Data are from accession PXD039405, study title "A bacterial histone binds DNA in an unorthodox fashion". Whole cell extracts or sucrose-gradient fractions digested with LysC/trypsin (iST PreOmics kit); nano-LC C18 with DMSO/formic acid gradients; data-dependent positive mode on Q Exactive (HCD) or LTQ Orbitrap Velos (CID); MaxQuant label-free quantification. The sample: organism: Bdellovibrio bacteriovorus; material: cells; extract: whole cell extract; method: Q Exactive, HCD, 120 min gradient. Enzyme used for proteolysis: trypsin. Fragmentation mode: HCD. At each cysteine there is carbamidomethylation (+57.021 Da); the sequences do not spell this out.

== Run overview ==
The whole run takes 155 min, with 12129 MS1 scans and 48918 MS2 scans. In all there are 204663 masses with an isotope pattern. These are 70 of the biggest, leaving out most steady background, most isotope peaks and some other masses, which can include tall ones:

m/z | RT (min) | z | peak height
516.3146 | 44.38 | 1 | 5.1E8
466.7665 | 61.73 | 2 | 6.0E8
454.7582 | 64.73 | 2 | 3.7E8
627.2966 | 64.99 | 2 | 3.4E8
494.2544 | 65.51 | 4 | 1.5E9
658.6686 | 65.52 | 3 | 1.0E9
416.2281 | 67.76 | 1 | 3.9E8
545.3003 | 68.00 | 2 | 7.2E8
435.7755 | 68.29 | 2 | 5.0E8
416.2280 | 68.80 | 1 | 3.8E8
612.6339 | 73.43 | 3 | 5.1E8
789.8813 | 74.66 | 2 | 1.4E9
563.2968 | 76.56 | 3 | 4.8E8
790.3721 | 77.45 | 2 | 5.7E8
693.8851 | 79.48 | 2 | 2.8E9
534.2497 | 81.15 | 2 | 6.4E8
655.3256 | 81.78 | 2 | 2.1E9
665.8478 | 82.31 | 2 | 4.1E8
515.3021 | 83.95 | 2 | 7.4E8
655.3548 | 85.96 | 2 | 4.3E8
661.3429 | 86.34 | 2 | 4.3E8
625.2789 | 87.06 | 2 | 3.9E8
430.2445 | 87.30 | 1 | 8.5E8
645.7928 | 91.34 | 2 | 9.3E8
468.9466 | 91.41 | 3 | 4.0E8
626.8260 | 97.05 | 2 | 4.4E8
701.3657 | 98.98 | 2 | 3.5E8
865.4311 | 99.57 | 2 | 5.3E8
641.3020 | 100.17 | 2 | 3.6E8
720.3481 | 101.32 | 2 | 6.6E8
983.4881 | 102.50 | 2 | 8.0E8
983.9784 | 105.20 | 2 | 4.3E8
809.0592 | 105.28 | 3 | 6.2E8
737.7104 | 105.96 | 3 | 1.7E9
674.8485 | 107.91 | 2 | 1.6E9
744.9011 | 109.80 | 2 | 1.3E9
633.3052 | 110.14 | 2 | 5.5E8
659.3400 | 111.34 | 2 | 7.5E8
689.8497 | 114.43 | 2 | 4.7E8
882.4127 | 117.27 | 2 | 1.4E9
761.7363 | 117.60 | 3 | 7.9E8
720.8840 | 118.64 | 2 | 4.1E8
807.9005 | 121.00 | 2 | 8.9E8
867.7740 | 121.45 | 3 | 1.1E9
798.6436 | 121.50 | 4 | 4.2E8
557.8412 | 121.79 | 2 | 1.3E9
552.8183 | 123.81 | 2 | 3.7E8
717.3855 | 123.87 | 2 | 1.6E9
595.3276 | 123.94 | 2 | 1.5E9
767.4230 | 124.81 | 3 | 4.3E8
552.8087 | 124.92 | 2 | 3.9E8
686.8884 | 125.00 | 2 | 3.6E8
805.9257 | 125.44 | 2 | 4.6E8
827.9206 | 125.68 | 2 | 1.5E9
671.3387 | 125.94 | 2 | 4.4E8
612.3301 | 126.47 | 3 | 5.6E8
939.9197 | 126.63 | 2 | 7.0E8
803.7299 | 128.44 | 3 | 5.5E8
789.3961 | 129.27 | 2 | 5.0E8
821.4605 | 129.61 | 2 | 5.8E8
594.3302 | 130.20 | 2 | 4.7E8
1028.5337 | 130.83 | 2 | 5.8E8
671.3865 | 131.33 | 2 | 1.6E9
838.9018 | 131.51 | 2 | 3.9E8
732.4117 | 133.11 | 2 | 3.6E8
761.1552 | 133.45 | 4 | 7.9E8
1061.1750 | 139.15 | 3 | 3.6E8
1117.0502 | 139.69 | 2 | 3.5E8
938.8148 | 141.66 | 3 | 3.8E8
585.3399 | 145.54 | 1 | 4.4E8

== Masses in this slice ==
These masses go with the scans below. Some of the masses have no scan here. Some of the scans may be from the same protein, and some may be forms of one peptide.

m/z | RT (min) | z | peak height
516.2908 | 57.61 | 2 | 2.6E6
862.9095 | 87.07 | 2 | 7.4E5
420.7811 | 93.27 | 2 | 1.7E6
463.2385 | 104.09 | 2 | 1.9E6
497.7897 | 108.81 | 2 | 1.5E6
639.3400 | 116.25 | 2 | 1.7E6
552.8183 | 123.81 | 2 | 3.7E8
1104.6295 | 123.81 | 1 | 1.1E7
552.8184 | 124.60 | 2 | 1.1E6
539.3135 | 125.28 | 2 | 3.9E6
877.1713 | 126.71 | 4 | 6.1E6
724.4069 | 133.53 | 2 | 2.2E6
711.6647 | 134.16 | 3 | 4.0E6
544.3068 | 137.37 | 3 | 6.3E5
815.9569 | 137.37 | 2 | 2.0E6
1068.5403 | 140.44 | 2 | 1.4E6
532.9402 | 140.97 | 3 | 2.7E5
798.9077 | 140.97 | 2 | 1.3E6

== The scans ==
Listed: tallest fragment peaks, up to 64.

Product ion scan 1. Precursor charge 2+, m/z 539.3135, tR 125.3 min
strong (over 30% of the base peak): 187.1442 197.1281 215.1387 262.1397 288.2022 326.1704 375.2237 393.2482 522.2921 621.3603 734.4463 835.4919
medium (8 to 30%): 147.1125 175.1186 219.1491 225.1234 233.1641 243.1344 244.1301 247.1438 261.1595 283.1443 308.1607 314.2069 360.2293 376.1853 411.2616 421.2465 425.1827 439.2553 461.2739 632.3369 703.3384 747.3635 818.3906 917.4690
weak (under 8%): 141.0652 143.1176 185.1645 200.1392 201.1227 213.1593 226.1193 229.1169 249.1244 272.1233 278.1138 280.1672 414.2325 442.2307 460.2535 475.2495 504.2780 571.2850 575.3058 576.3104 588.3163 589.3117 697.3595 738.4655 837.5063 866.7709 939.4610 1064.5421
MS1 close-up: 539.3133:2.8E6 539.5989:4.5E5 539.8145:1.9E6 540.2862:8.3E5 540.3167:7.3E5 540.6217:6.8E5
Matches:
  ELTLVFLDK (high, 99%)
From: Endoribonuclease YbeY (ybeY, Q6MMY3)
Marked peaks: 147.1125 y1, 185.1645 int. LV-CO, 201.1227 int. LD-CO, 213.1593 int. LV, 215.1387 a2, 219.1491 int. VF-CO, 225.1234 b2-H2O, 229.1169 int. LD, 233.1641 int. FL-CO, 243.1344 b2, 244.1301 y2-H2O, 247.1438 int. VF, 261.1595 int. FL, 262.1397 y2, 314.2069 int. TLV, 326.1704 b3-H2O, 360.2293 int. LVF, 375.2237 y3, 376.1853 int. FLD, 439.2553 b4-H2O, 461.2739 int. TLVF, 504.2780 y4-H2O, 522.2921 y4, 621.3603 y5, 734.4463 y6, 835.4919 y7

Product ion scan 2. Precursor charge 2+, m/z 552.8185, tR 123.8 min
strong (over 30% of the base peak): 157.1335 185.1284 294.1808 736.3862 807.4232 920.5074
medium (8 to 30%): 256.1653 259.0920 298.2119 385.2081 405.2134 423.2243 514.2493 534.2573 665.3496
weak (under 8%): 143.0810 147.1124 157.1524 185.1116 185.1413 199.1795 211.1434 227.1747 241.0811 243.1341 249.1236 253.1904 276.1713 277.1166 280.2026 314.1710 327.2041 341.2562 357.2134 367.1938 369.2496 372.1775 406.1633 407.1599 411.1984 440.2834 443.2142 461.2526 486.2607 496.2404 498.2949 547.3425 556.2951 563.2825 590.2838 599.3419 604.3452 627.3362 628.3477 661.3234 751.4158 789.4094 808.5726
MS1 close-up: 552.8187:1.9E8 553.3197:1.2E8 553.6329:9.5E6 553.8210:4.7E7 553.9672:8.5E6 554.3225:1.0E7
Matches:
  ALLAALEEFK (high, 99%)
From: ATP synthase subunit alpha (atpA, Q6MGM5)
Marked peaks: 143.0810 int. AA, 147.1124 y1, 157.1335 a2, 185.1284 b2, 199.1795 int. LL-CO, 227.1747 int. LL, 241.0811 int. EE-H2O, 243.1341 int. LE, 249.1236 int. EF-CO, 256.1653 int. LAA, 259.0920 int. EE, 276.1713 y2-H2O, 277.1166 int. EF, 280.2026 b3-H2O, 294.1808 y2, 298.2119 b3, 314.1710 int. ALE, 341.2562 a4, 369.2496 b4, 372.1775 int. LEE, 385.2081 int. AALE, 405.2134 y3-H2O, 406.1633 int. EEF, 423.2243 y3, 440.2834 b5, 443.2142 int. ALEE, 534.2573 y4-H2O, 665.3496 y5, 736.3862 y6, 789.4094 y7-H2O, 807.4232 y7, 920.5074 y8

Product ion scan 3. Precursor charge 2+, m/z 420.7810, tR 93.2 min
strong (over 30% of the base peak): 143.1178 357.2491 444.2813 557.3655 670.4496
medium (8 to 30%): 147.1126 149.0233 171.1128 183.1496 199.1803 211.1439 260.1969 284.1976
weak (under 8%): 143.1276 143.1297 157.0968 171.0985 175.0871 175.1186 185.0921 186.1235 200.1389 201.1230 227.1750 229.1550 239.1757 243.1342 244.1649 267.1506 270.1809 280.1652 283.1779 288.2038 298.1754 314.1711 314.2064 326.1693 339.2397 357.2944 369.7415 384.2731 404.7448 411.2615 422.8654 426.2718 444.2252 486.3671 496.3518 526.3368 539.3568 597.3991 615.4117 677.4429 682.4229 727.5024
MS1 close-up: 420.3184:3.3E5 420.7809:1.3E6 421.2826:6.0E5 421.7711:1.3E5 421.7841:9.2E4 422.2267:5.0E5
Matches:
  GILISPLK (high, 99%)
From: Glycoprotein endopeptidase (Bd3788, Q6MGY1)
Marked peaks: 143.1178 a2, 147.1126 y1, 157.0968 int. SP-CO, 171.1128 b2, 183.1496 int. PL-CO, 185.0921 int. SP, 199.1803 int. IL-CO, 201.1230 int. IS, 211.1439 int. PL, 227.1750 int. IL, 260.1969 y2, 270.1809 y5-H2O++, 280.1652 int. ISP-H2O, 284.1976 b3, 298.1754 int. ISP, 314.2064 int. LIS, 339.2397 y3-H2O, 357.2491 y3, 411.2615 int. LISP, 426.2718 y4-H2O, 444.2813 y4, 539.3568 y5-H2O, 557.3655 y5, 670.4496 y6

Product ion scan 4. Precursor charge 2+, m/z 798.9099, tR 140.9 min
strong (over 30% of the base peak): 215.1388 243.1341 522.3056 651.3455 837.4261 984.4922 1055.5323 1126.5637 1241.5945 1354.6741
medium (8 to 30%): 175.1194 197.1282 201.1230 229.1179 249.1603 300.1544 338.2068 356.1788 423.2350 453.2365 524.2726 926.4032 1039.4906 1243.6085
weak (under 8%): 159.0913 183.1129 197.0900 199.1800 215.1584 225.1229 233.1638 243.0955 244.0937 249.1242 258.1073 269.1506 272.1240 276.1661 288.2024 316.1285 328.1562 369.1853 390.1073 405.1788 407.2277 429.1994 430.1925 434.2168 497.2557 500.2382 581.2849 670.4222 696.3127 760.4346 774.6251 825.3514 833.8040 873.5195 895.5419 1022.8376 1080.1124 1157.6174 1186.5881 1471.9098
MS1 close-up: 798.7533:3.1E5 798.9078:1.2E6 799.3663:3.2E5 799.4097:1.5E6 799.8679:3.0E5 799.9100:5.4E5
Matches:
  EILDAAFWEVFTR (high, 99%)
From: Transcriptional regulator (Bd3675, Q6MH81)
Marked peaks: 159.0913 Imm-W, 175.1194 y1, 201.1230 int. LD-CO, 215.1388 a2, 225.1229 b2-H2O, 229.1179 int. LD, 243.1341 b2, 249.1242 int. FT, 258.1073 int. DAA, 276.1661 y2, 300.1544 int. LDA, 316.1285 int. WE, 338.2068 b3-H2O, 405.1788 int. DAAF, 423.2350 y3, 453.2365 b4-H2O, 522.3056 y4, 524.2726 b5-H2O, 651.3455 y5, 837.4261 y6, 984.4922 y7, 1055.5323 y8, 1126.5637 y9, 1241.5945 y10, 1354.6741 y11

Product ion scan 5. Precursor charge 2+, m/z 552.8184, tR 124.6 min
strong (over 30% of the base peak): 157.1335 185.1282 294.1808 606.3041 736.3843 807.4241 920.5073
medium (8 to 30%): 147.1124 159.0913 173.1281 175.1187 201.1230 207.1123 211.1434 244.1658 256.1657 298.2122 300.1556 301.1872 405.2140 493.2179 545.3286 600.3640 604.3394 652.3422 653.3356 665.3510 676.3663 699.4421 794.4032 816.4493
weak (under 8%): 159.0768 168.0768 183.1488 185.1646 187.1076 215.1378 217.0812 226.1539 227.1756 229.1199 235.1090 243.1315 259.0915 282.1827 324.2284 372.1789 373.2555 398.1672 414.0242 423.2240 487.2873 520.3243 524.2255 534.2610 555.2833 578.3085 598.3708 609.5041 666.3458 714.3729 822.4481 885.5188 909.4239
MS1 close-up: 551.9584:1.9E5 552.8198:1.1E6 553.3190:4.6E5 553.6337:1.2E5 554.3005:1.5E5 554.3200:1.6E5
The same precursor as scan 2. Recurring here: scan 2's b3, y1, y2, y3, y5, y6, y7 and y8.
Matches:
  ALLAALEEFK (high, 99%)
From: ATP synthase subunit alpha (atpA, Q6MGM5)
Marked peaks: 147.1124 y1, 157.1335 a2, 185.1282 b2, 215.1378 int. LE-CO, 227.1756 int. LL, 243.1315 int. LE, 256.1657 int. LAA, 259.0915 int. EE, 294.1808 y2, 298.2122 b3, 372.1789 int. LEE, 405.2140 y3-H2O, 423.2240 y3, 665.3510 y5, 736.3843 y6, 807.4241 y7, 920.5073 y8
Probably co-isolated: DANPGSQVWVLSVGPK (3+, m/z 551.96): 244.1658 y2, 301.1872 y3, 398.1672 b4, 487.2873 y5, 699.4421 y7, 885.5188 y8

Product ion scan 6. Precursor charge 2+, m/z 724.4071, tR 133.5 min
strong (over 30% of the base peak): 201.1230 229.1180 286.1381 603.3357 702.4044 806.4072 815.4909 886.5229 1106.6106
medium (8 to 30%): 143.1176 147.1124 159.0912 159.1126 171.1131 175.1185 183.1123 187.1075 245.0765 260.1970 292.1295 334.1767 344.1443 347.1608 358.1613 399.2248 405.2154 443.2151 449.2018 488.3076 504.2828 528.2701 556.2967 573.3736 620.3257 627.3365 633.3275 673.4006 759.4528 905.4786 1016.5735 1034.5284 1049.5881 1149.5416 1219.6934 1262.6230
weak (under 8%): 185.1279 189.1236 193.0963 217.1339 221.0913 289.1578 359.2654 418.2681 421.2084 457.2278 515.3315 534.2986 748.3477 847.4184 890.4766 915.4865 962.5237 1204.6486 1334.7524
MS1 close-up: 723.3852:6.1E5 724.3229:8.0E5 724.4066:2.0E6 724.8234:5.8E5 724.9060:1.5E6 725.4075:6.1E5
Matches:
  LDLGYALVDEVIK (high, 99%)
From: Transcriptional regulator (Bd3675, Q6MH81)
Marked peaks: 143.1176 int. LG-CO, 147.1124 y1, 171.1131 int. LG, 185.1279 int. AL, 193.0963 int. GY-CO, 201.1230 a2, 221.0913 int. GY, 229.1180 b2, 245.0765 int. DE, 260.1970 y2, 286.1381 int. DLG, 292.1295 int. GYA, 334.1767 int. LGY, 344.1443 int. VDE, 359.2654 y3, 399.2248 b4, 405.2154 int. LGYA, 443.2151 int. VDEV, 449.2018 int. DLGY, 457.2278 int. LVDE, 488.3076 y4, 603.3357 y5, 633.3275 b6, 702.4044 y6, 815.4909 y7, 886.5229 y8, 1049.5881 y9, 1106.6106 y10, 1219.6934 y11

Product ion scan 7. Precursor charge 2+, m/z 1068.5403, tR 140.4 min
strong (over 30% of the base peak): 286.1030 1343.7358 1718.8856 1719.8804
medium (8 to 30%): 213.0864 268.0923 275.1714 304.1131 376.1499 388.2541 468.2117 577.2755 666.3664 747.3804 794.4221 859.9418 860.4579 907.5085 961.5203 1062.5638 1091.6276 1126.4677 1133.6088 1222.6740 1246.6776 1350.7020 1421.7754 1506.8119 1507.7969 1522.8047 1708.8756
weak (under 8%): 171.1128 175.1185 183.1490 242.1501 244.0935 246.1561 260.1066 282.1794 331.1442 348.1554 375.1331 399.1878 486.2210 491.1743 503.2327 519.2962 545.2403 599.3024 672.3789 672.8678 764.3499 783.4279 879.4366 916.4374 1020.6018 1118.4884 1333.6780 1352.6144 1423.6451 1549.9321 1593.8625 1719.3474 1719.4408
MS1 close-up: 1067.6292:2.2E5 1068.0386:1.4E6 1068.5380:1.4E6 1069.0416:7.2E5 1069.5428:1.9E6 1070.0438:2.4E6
Matches:
  DSTLPDYPLATTLGLMAEAR with an M+1 precursor (high, 99%)
From: Glycoprotein endopeptidase (Bd3788, Q6MGY1)
Marked peaks: 171.1128 int. LG, 175.1185 y1, 213.0864 int. PD, 246.1561 y2, 282.1794 int. PLA, 286.1030 b3-H2O, 304.1131 b3, 376.1499 int. PDY, 399.1878 b4-H2O, 577.2755 y5, 672.3789 y13++, 747.3804 y7, 859.9418 y16++, 860.4579 y8, 961.5203 y9, 1062.5638 y10, 1133.6088 y11, 1246.6776 y12, 1343.7358 y13, 1506.8119 y14, 1718.8856 y16, 1719.8804 y16 13C

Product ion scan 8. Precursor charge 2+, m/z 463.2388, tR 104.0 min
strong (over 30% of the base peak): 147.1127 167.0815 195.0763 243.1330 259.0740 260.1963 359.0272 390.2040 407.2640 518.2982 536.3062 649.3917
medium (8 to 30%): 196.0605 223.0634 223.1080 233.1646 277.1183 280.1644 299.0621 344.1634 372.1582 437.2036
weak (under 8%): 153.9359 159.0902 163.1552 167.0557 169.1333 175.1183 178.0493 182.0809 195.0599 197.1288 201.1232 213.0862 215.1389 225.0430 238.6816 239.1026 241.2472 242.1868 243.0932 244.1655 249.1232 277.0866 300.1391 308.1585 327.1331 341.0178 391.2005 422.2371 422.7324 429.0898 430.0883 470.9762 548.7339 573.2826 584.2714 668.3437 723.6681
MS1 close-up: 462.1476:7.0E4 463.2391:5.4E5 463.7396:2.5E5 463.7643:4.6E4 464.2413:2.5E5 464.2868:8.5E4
Matches:
  EM[Oxidation]IEFLK (high, 99%)
From: ATP synthase subunit alpha (atpA, Q6MGM5)
Marked peaks: 147.1127 y1, 213.0862 b2-CH4SO, 215.1389 int. IE-CO, 242.1868 y2-H2O, 243.1330 int. IE, 249.1232 int. EF-CO, 259.0740 b2-H2O, 260.1963 y2, 277.0866 b2, 277.1183 int. EF, 372.1582 b3-H2O, 390.2040 y6-NH3++, 407.2640 y3, 518.2982 y4-H2O, 536.3062 y4, 649.3917 y5

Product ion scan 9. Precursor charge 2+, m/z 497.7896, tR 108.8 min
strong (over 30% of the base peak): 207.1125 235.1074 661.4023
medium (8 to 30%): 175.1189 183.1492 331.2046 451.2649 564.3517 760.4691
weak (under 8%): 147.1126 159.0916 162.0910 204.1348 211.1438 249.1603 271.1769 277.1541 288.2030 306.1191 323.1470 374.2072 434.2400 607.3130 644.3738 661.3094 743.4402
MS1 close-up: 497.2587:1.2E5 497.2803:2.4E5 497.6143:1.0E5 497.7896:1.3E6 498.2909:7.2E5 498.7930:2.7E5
Matches:
  SFVPLYIR (high, 99%)
From: Glycoprotein endopeptidase (Bd3788, Q6MGY1)
Marked peaks: 175.1189 y1, 183.1492 int. PL-CO, 207.1125 a2, 211.1438 int. PL, 235.1074 b2, 249.1603 int. LY-CO, 271.1769 y2-NH3, 277.1541 int. LY, 288.2030 y2, 331.2046 y5++, 374.2072 int. PLY, 434.2400 y3-NH3, 451.2649 y3, 564.3517 y4, 644.3738 y5-NH3, 661.4023 y5, 743.4402 y6-NH3, 760.4691 y6

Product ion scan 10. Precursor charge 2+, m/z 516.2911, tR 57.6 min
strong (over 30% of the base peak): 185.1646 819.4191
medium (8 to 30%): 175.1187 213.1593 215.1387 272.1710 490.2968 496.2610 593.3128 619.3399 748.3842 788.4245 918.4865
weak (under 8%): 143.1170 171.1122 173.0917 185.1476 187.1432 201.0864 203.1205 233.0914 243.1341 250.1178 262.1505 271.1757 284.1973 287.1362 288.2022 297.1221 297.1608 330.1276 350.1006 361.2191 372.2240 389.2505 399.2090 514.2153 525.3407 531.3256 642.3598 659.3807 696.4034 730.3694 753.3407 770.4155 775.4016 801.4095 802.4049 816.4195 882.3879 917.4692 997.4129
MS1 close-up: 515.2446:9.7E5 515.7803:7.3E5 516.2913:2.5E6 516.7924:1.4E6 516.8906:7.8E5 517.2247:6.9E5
Matches:
  IVAEETTLR (high, 99%)
From: Glycoprotein endopeptidase (Bd3788, Q6MGY1)
Marked peaks: 143.1170 int. VA-CO, 171.1122 int. VA, 173.0917 int. AE-CO, 175.1187 y1, 185.1646 a2, 187.1432 int. TL-CO, 201.0864 int. AE, 213.1593 b2, 215.1387 int. TL, 271.1757 y2-NH3, 284.1973 b3, 288.2022 y2, 330.1276 int. AEE, 372.2240 y3-NH3, 389.2505 y3, 490.2968 y4, 619.3399 y5, 730.3694 y6-H2O, 748.3842 y6, 801.4095 y7-H2O, 819.4191 y7, 918.4865 y8
Probably co-isolated: FGISM[Oxidation]DECPPSHR (3+, m/z 516.89): 399.2090 y3, 496.2610 y4, 593.3128 y5, 753.3407 y6, 882.3879 y7, 997.4129 y8

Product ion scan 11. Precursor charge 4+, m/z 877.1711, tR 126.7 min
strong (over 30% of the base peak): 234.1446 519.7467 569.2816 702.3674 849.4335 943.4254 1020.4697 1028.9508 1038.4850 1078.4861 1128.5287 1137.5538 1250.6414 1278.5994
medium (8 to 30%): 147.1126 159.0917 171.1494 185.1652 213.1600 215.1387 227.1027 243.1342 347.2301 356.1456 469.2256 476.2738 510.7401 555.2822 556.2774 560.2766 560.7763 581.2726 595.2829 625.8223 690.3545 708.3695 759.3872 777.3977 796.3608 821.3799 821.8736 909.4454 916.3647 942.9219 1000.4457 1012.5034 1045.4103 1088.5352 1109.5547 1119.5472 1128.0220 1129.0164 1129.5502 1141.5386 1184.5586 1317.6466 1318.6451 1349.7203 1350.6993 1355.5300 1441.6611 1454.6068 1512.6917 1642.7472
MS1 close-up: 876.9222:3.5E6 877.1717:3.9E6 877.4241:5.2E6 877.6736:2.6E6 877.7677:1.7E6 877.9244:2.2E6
Matches:
  ELSQHISQDVLVVGDGWEAYHEYFPEELSK with an M+1 precursor (high, 99%)
From: Glycoprotein endopeptidase (Bd3788, Q6MGY1)
Marked peaks: 147.1126 y1, 159.0917 Imm-W, 185.1652 int. VL-CO, 213.1600 int. VL, 215.1387 a2, 227.1027 int. PE, 234.1446 y2, 243.1342 b2, 347.2301 y3, 356.1456 int. PEE, 476.2738 y4, 510.7401 b9-H2O++, 519.7467 b9++, 560.2766 b10-H2O++, 560.7763 b10-NH3++, 569.2816 b10++, 595.2829 b5, 625.8223 b11++, 690.3545 b6-H2O, 702.3674 y6, 708.3695 b6, 777.3977 b7-H2O, 821.3799 y13++, 849.4335 y7, 942.9219 y15++, 943.4254 y15++ 13C, 1000.4457 y16++, 1012.5034 y8, 1020.4697 b9-H2O, 1028.9508 y17++, 1038.4850 b9, 1078.4861 y18++, 1109.5547 a10, 1119.5472 b10-H2O, 1128.0220 y19++, 1128.5287 y19++ 13C, 1137.5538 b10, 1141.5386 y9, 1184.5586 y20++, 1250.6414 b11, 1278.5994 y10, 1349.7203 b12, 1441.6611 y11, 1512.6917 y12

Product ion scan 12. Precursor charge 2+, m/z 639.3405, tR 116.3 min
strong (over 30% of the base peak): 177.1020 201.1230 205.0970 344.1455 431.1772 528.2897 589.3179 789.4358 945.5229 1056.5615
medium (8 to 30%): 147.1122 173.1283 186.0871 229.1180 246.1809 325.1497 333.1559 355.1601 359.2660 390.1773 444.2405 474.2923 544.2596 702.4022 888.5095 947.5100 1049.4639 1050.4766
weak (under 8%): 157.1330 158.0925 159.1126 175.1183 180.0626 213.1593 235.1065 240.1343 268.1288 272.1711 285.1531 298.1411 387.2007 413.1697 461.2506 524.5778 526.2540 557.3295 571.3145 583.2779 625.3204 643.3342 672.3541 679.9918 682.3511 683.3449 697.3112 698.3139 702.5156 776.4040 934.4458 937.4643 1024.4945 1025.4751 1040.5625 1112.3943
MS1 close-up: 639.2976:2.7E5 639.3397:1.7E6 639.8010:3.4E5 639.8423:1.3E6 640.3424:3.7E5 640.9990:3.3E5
Matches:
  GFQGVSIDDIVK (high, 99%)
From: Transcriptional regulator (Bd3675, Q6MH81)
Marked peaks: 147.1122 y1, 158.0925 int. QG-CO, 173.1283 int. SI-CO, 177.1020 a2, 186.0871 int. QG, 201.1230 int. SI, 205.0970 b2, 213.1593 int. IV, 229.1180 int. ID, 246.1809 y2, 285.1531 int. QGV, 333.1559 b3, 344.1455 int. IDD, 359.2660 y3, 390.1773 b4, 431.1772 int. SIDD, 474.2923 y4, 528.2897 y10-H2O++, 589.3179 y5, 702.4022 y6, 789.4358 y7, 888.5095 y8, 945.5229 y9, 1056.5615 y10-NH3

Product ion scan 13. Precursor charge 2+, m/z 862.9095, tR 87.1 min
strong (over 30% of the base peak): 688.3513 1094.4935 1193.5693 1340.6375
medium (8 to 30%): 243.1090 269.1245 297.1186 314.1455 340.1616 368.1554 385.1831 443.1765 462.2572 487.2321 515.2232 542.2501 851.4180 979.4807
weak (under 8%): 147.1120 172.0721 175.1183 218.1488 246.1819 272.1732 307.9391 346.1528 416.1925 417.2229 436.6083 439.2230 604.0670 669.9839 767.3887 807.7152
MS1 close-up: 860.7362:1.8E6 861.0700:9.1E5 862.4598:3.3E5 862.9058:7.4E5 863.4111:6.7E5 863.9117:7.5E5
Matches:
  AAGNAFVDQYPETDVK (high, 99%)
From: ATP synthase subunit alpha (atpA, Q6MGM5)
Marked peaks: 147.1120 y1, 172.0721 int. GN, 243.1090 int. AGN, 246.1819 y2, 297.1186 b4-NH3, 314.1455 b4, 368.1554 b5-NH3, 385.1831 b5, 443.1765 int. PETD, 462.2572 y4, 515.2232 b6-NH3, 542.2501 int. PETDV, 688.3513 y6, 851.4180 y7, 979.4807 y8, 1094.4935 y9, 1193.5693 y10, 1340.6375 y11

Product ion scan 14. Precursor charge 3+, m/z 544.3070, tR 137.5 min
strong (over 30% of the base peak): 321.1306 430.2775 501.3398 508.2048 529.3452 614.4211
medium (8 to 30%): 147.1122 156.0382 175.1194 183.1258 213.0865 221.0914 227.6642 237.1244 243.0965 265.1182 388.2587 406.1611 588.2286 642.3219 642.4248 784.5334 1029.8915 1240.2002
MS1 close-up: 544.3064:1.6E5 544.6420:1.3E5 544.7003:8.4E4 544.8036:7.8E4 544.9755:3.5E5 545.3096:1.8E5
Matches:
  TYENPLEGILLQLK (high, 99%)
From: Transcriptional regulator (Bd3675, Q6MH81)
Marked peaks: 147.1122 y1, 237.1244 a2, 265.1182 b2, 388.2587 y3, 501.3398 y4, 508.2048 b4, 588.2286 b5-NH3, 614.4211 y5, 784.5334 y7

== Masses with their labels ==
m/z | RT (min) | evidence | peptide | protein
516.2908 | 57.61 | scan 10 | IVAEETTLR | Glycoprotein endopeptidase (Q6MGY1)
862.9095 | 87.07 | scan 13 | AAGNAFVDQYPETDVK | atpA
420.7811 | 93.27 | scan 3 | GILISPLK | Glycoprotein endopeptidase (Q6MGY1)
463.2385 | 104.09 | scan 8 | EM[Oxidation]IEFLK | atpA
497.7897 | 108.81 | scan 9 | SFVPLYIR | Glycoprotein endopeptidase (Q6MGY1)
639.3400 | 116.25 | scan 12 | GFQGVSIDDIVK | Transcriptional regulator (Q6MH81)
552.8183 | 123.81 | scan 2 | ALLAALEEFK | atpA
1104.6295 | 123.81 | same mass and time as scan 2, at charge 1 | ALLAALEEFK | atpA
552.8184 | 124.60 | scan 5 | ALLAALEEFK | atpA
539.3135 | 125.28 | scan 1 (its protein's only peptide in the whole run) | ELTLVFLDK | ybeY (rests on one peptide)
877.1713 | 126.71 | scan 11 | ELSQHISQDVLVVGDGWEAYHEYFPEELSK with an M+1 precursor | Glycoprotein endopeptidase (Q6MGY1)
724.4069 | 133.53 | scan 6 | LDLGYALVDEVIK | Transcriptional regulator (Q6MH81)
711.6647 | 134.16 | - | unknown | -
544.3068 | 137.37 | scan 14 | TYENPLEGILLQLK | Transcriptional regulator (Q6MH81)
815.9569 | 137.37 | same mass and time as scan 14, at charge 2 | TYENPLEGILLQLK | Transcriptional regulator (Q6MH81)
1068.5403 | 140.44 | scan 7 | DSTLPDYPLATTLGLMAEAR with an M+1 precursor | Glycoprotein endopeptidase (Q6MGY1)
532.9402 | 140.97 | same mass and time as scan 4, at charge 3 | EILDAAFWEVFTR | Transcriptional regulator (Q6MH81)
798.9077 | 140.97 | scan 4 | EILDAAFWEVFTR | Transcriptional regulator (Q6MH81)

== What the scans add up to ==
- Scans 2, 5, 8 and 13: 3 peptides of ATP synthase subunit alpha (atpA, Q6MGM5). These scans cover residues 441-456, 461-467 and 490-499 of its 507 residues.
- Scans 3, 7, 9, 10 and 11: 5 peptides of Glycoprotein endopeptidase (Bd3788, Q6MGY1). These scans cover residues 23-31, 146-175, 180-199, 210-217 and 227-234 of its 234 residues.
- Scans 4, 6, 12 and 14: 4 peptides of Transcriptional regulator (Bd3675, Q6MH81). These scans cover residues 24-48, 65-77 and 90-103 of its 211 residues.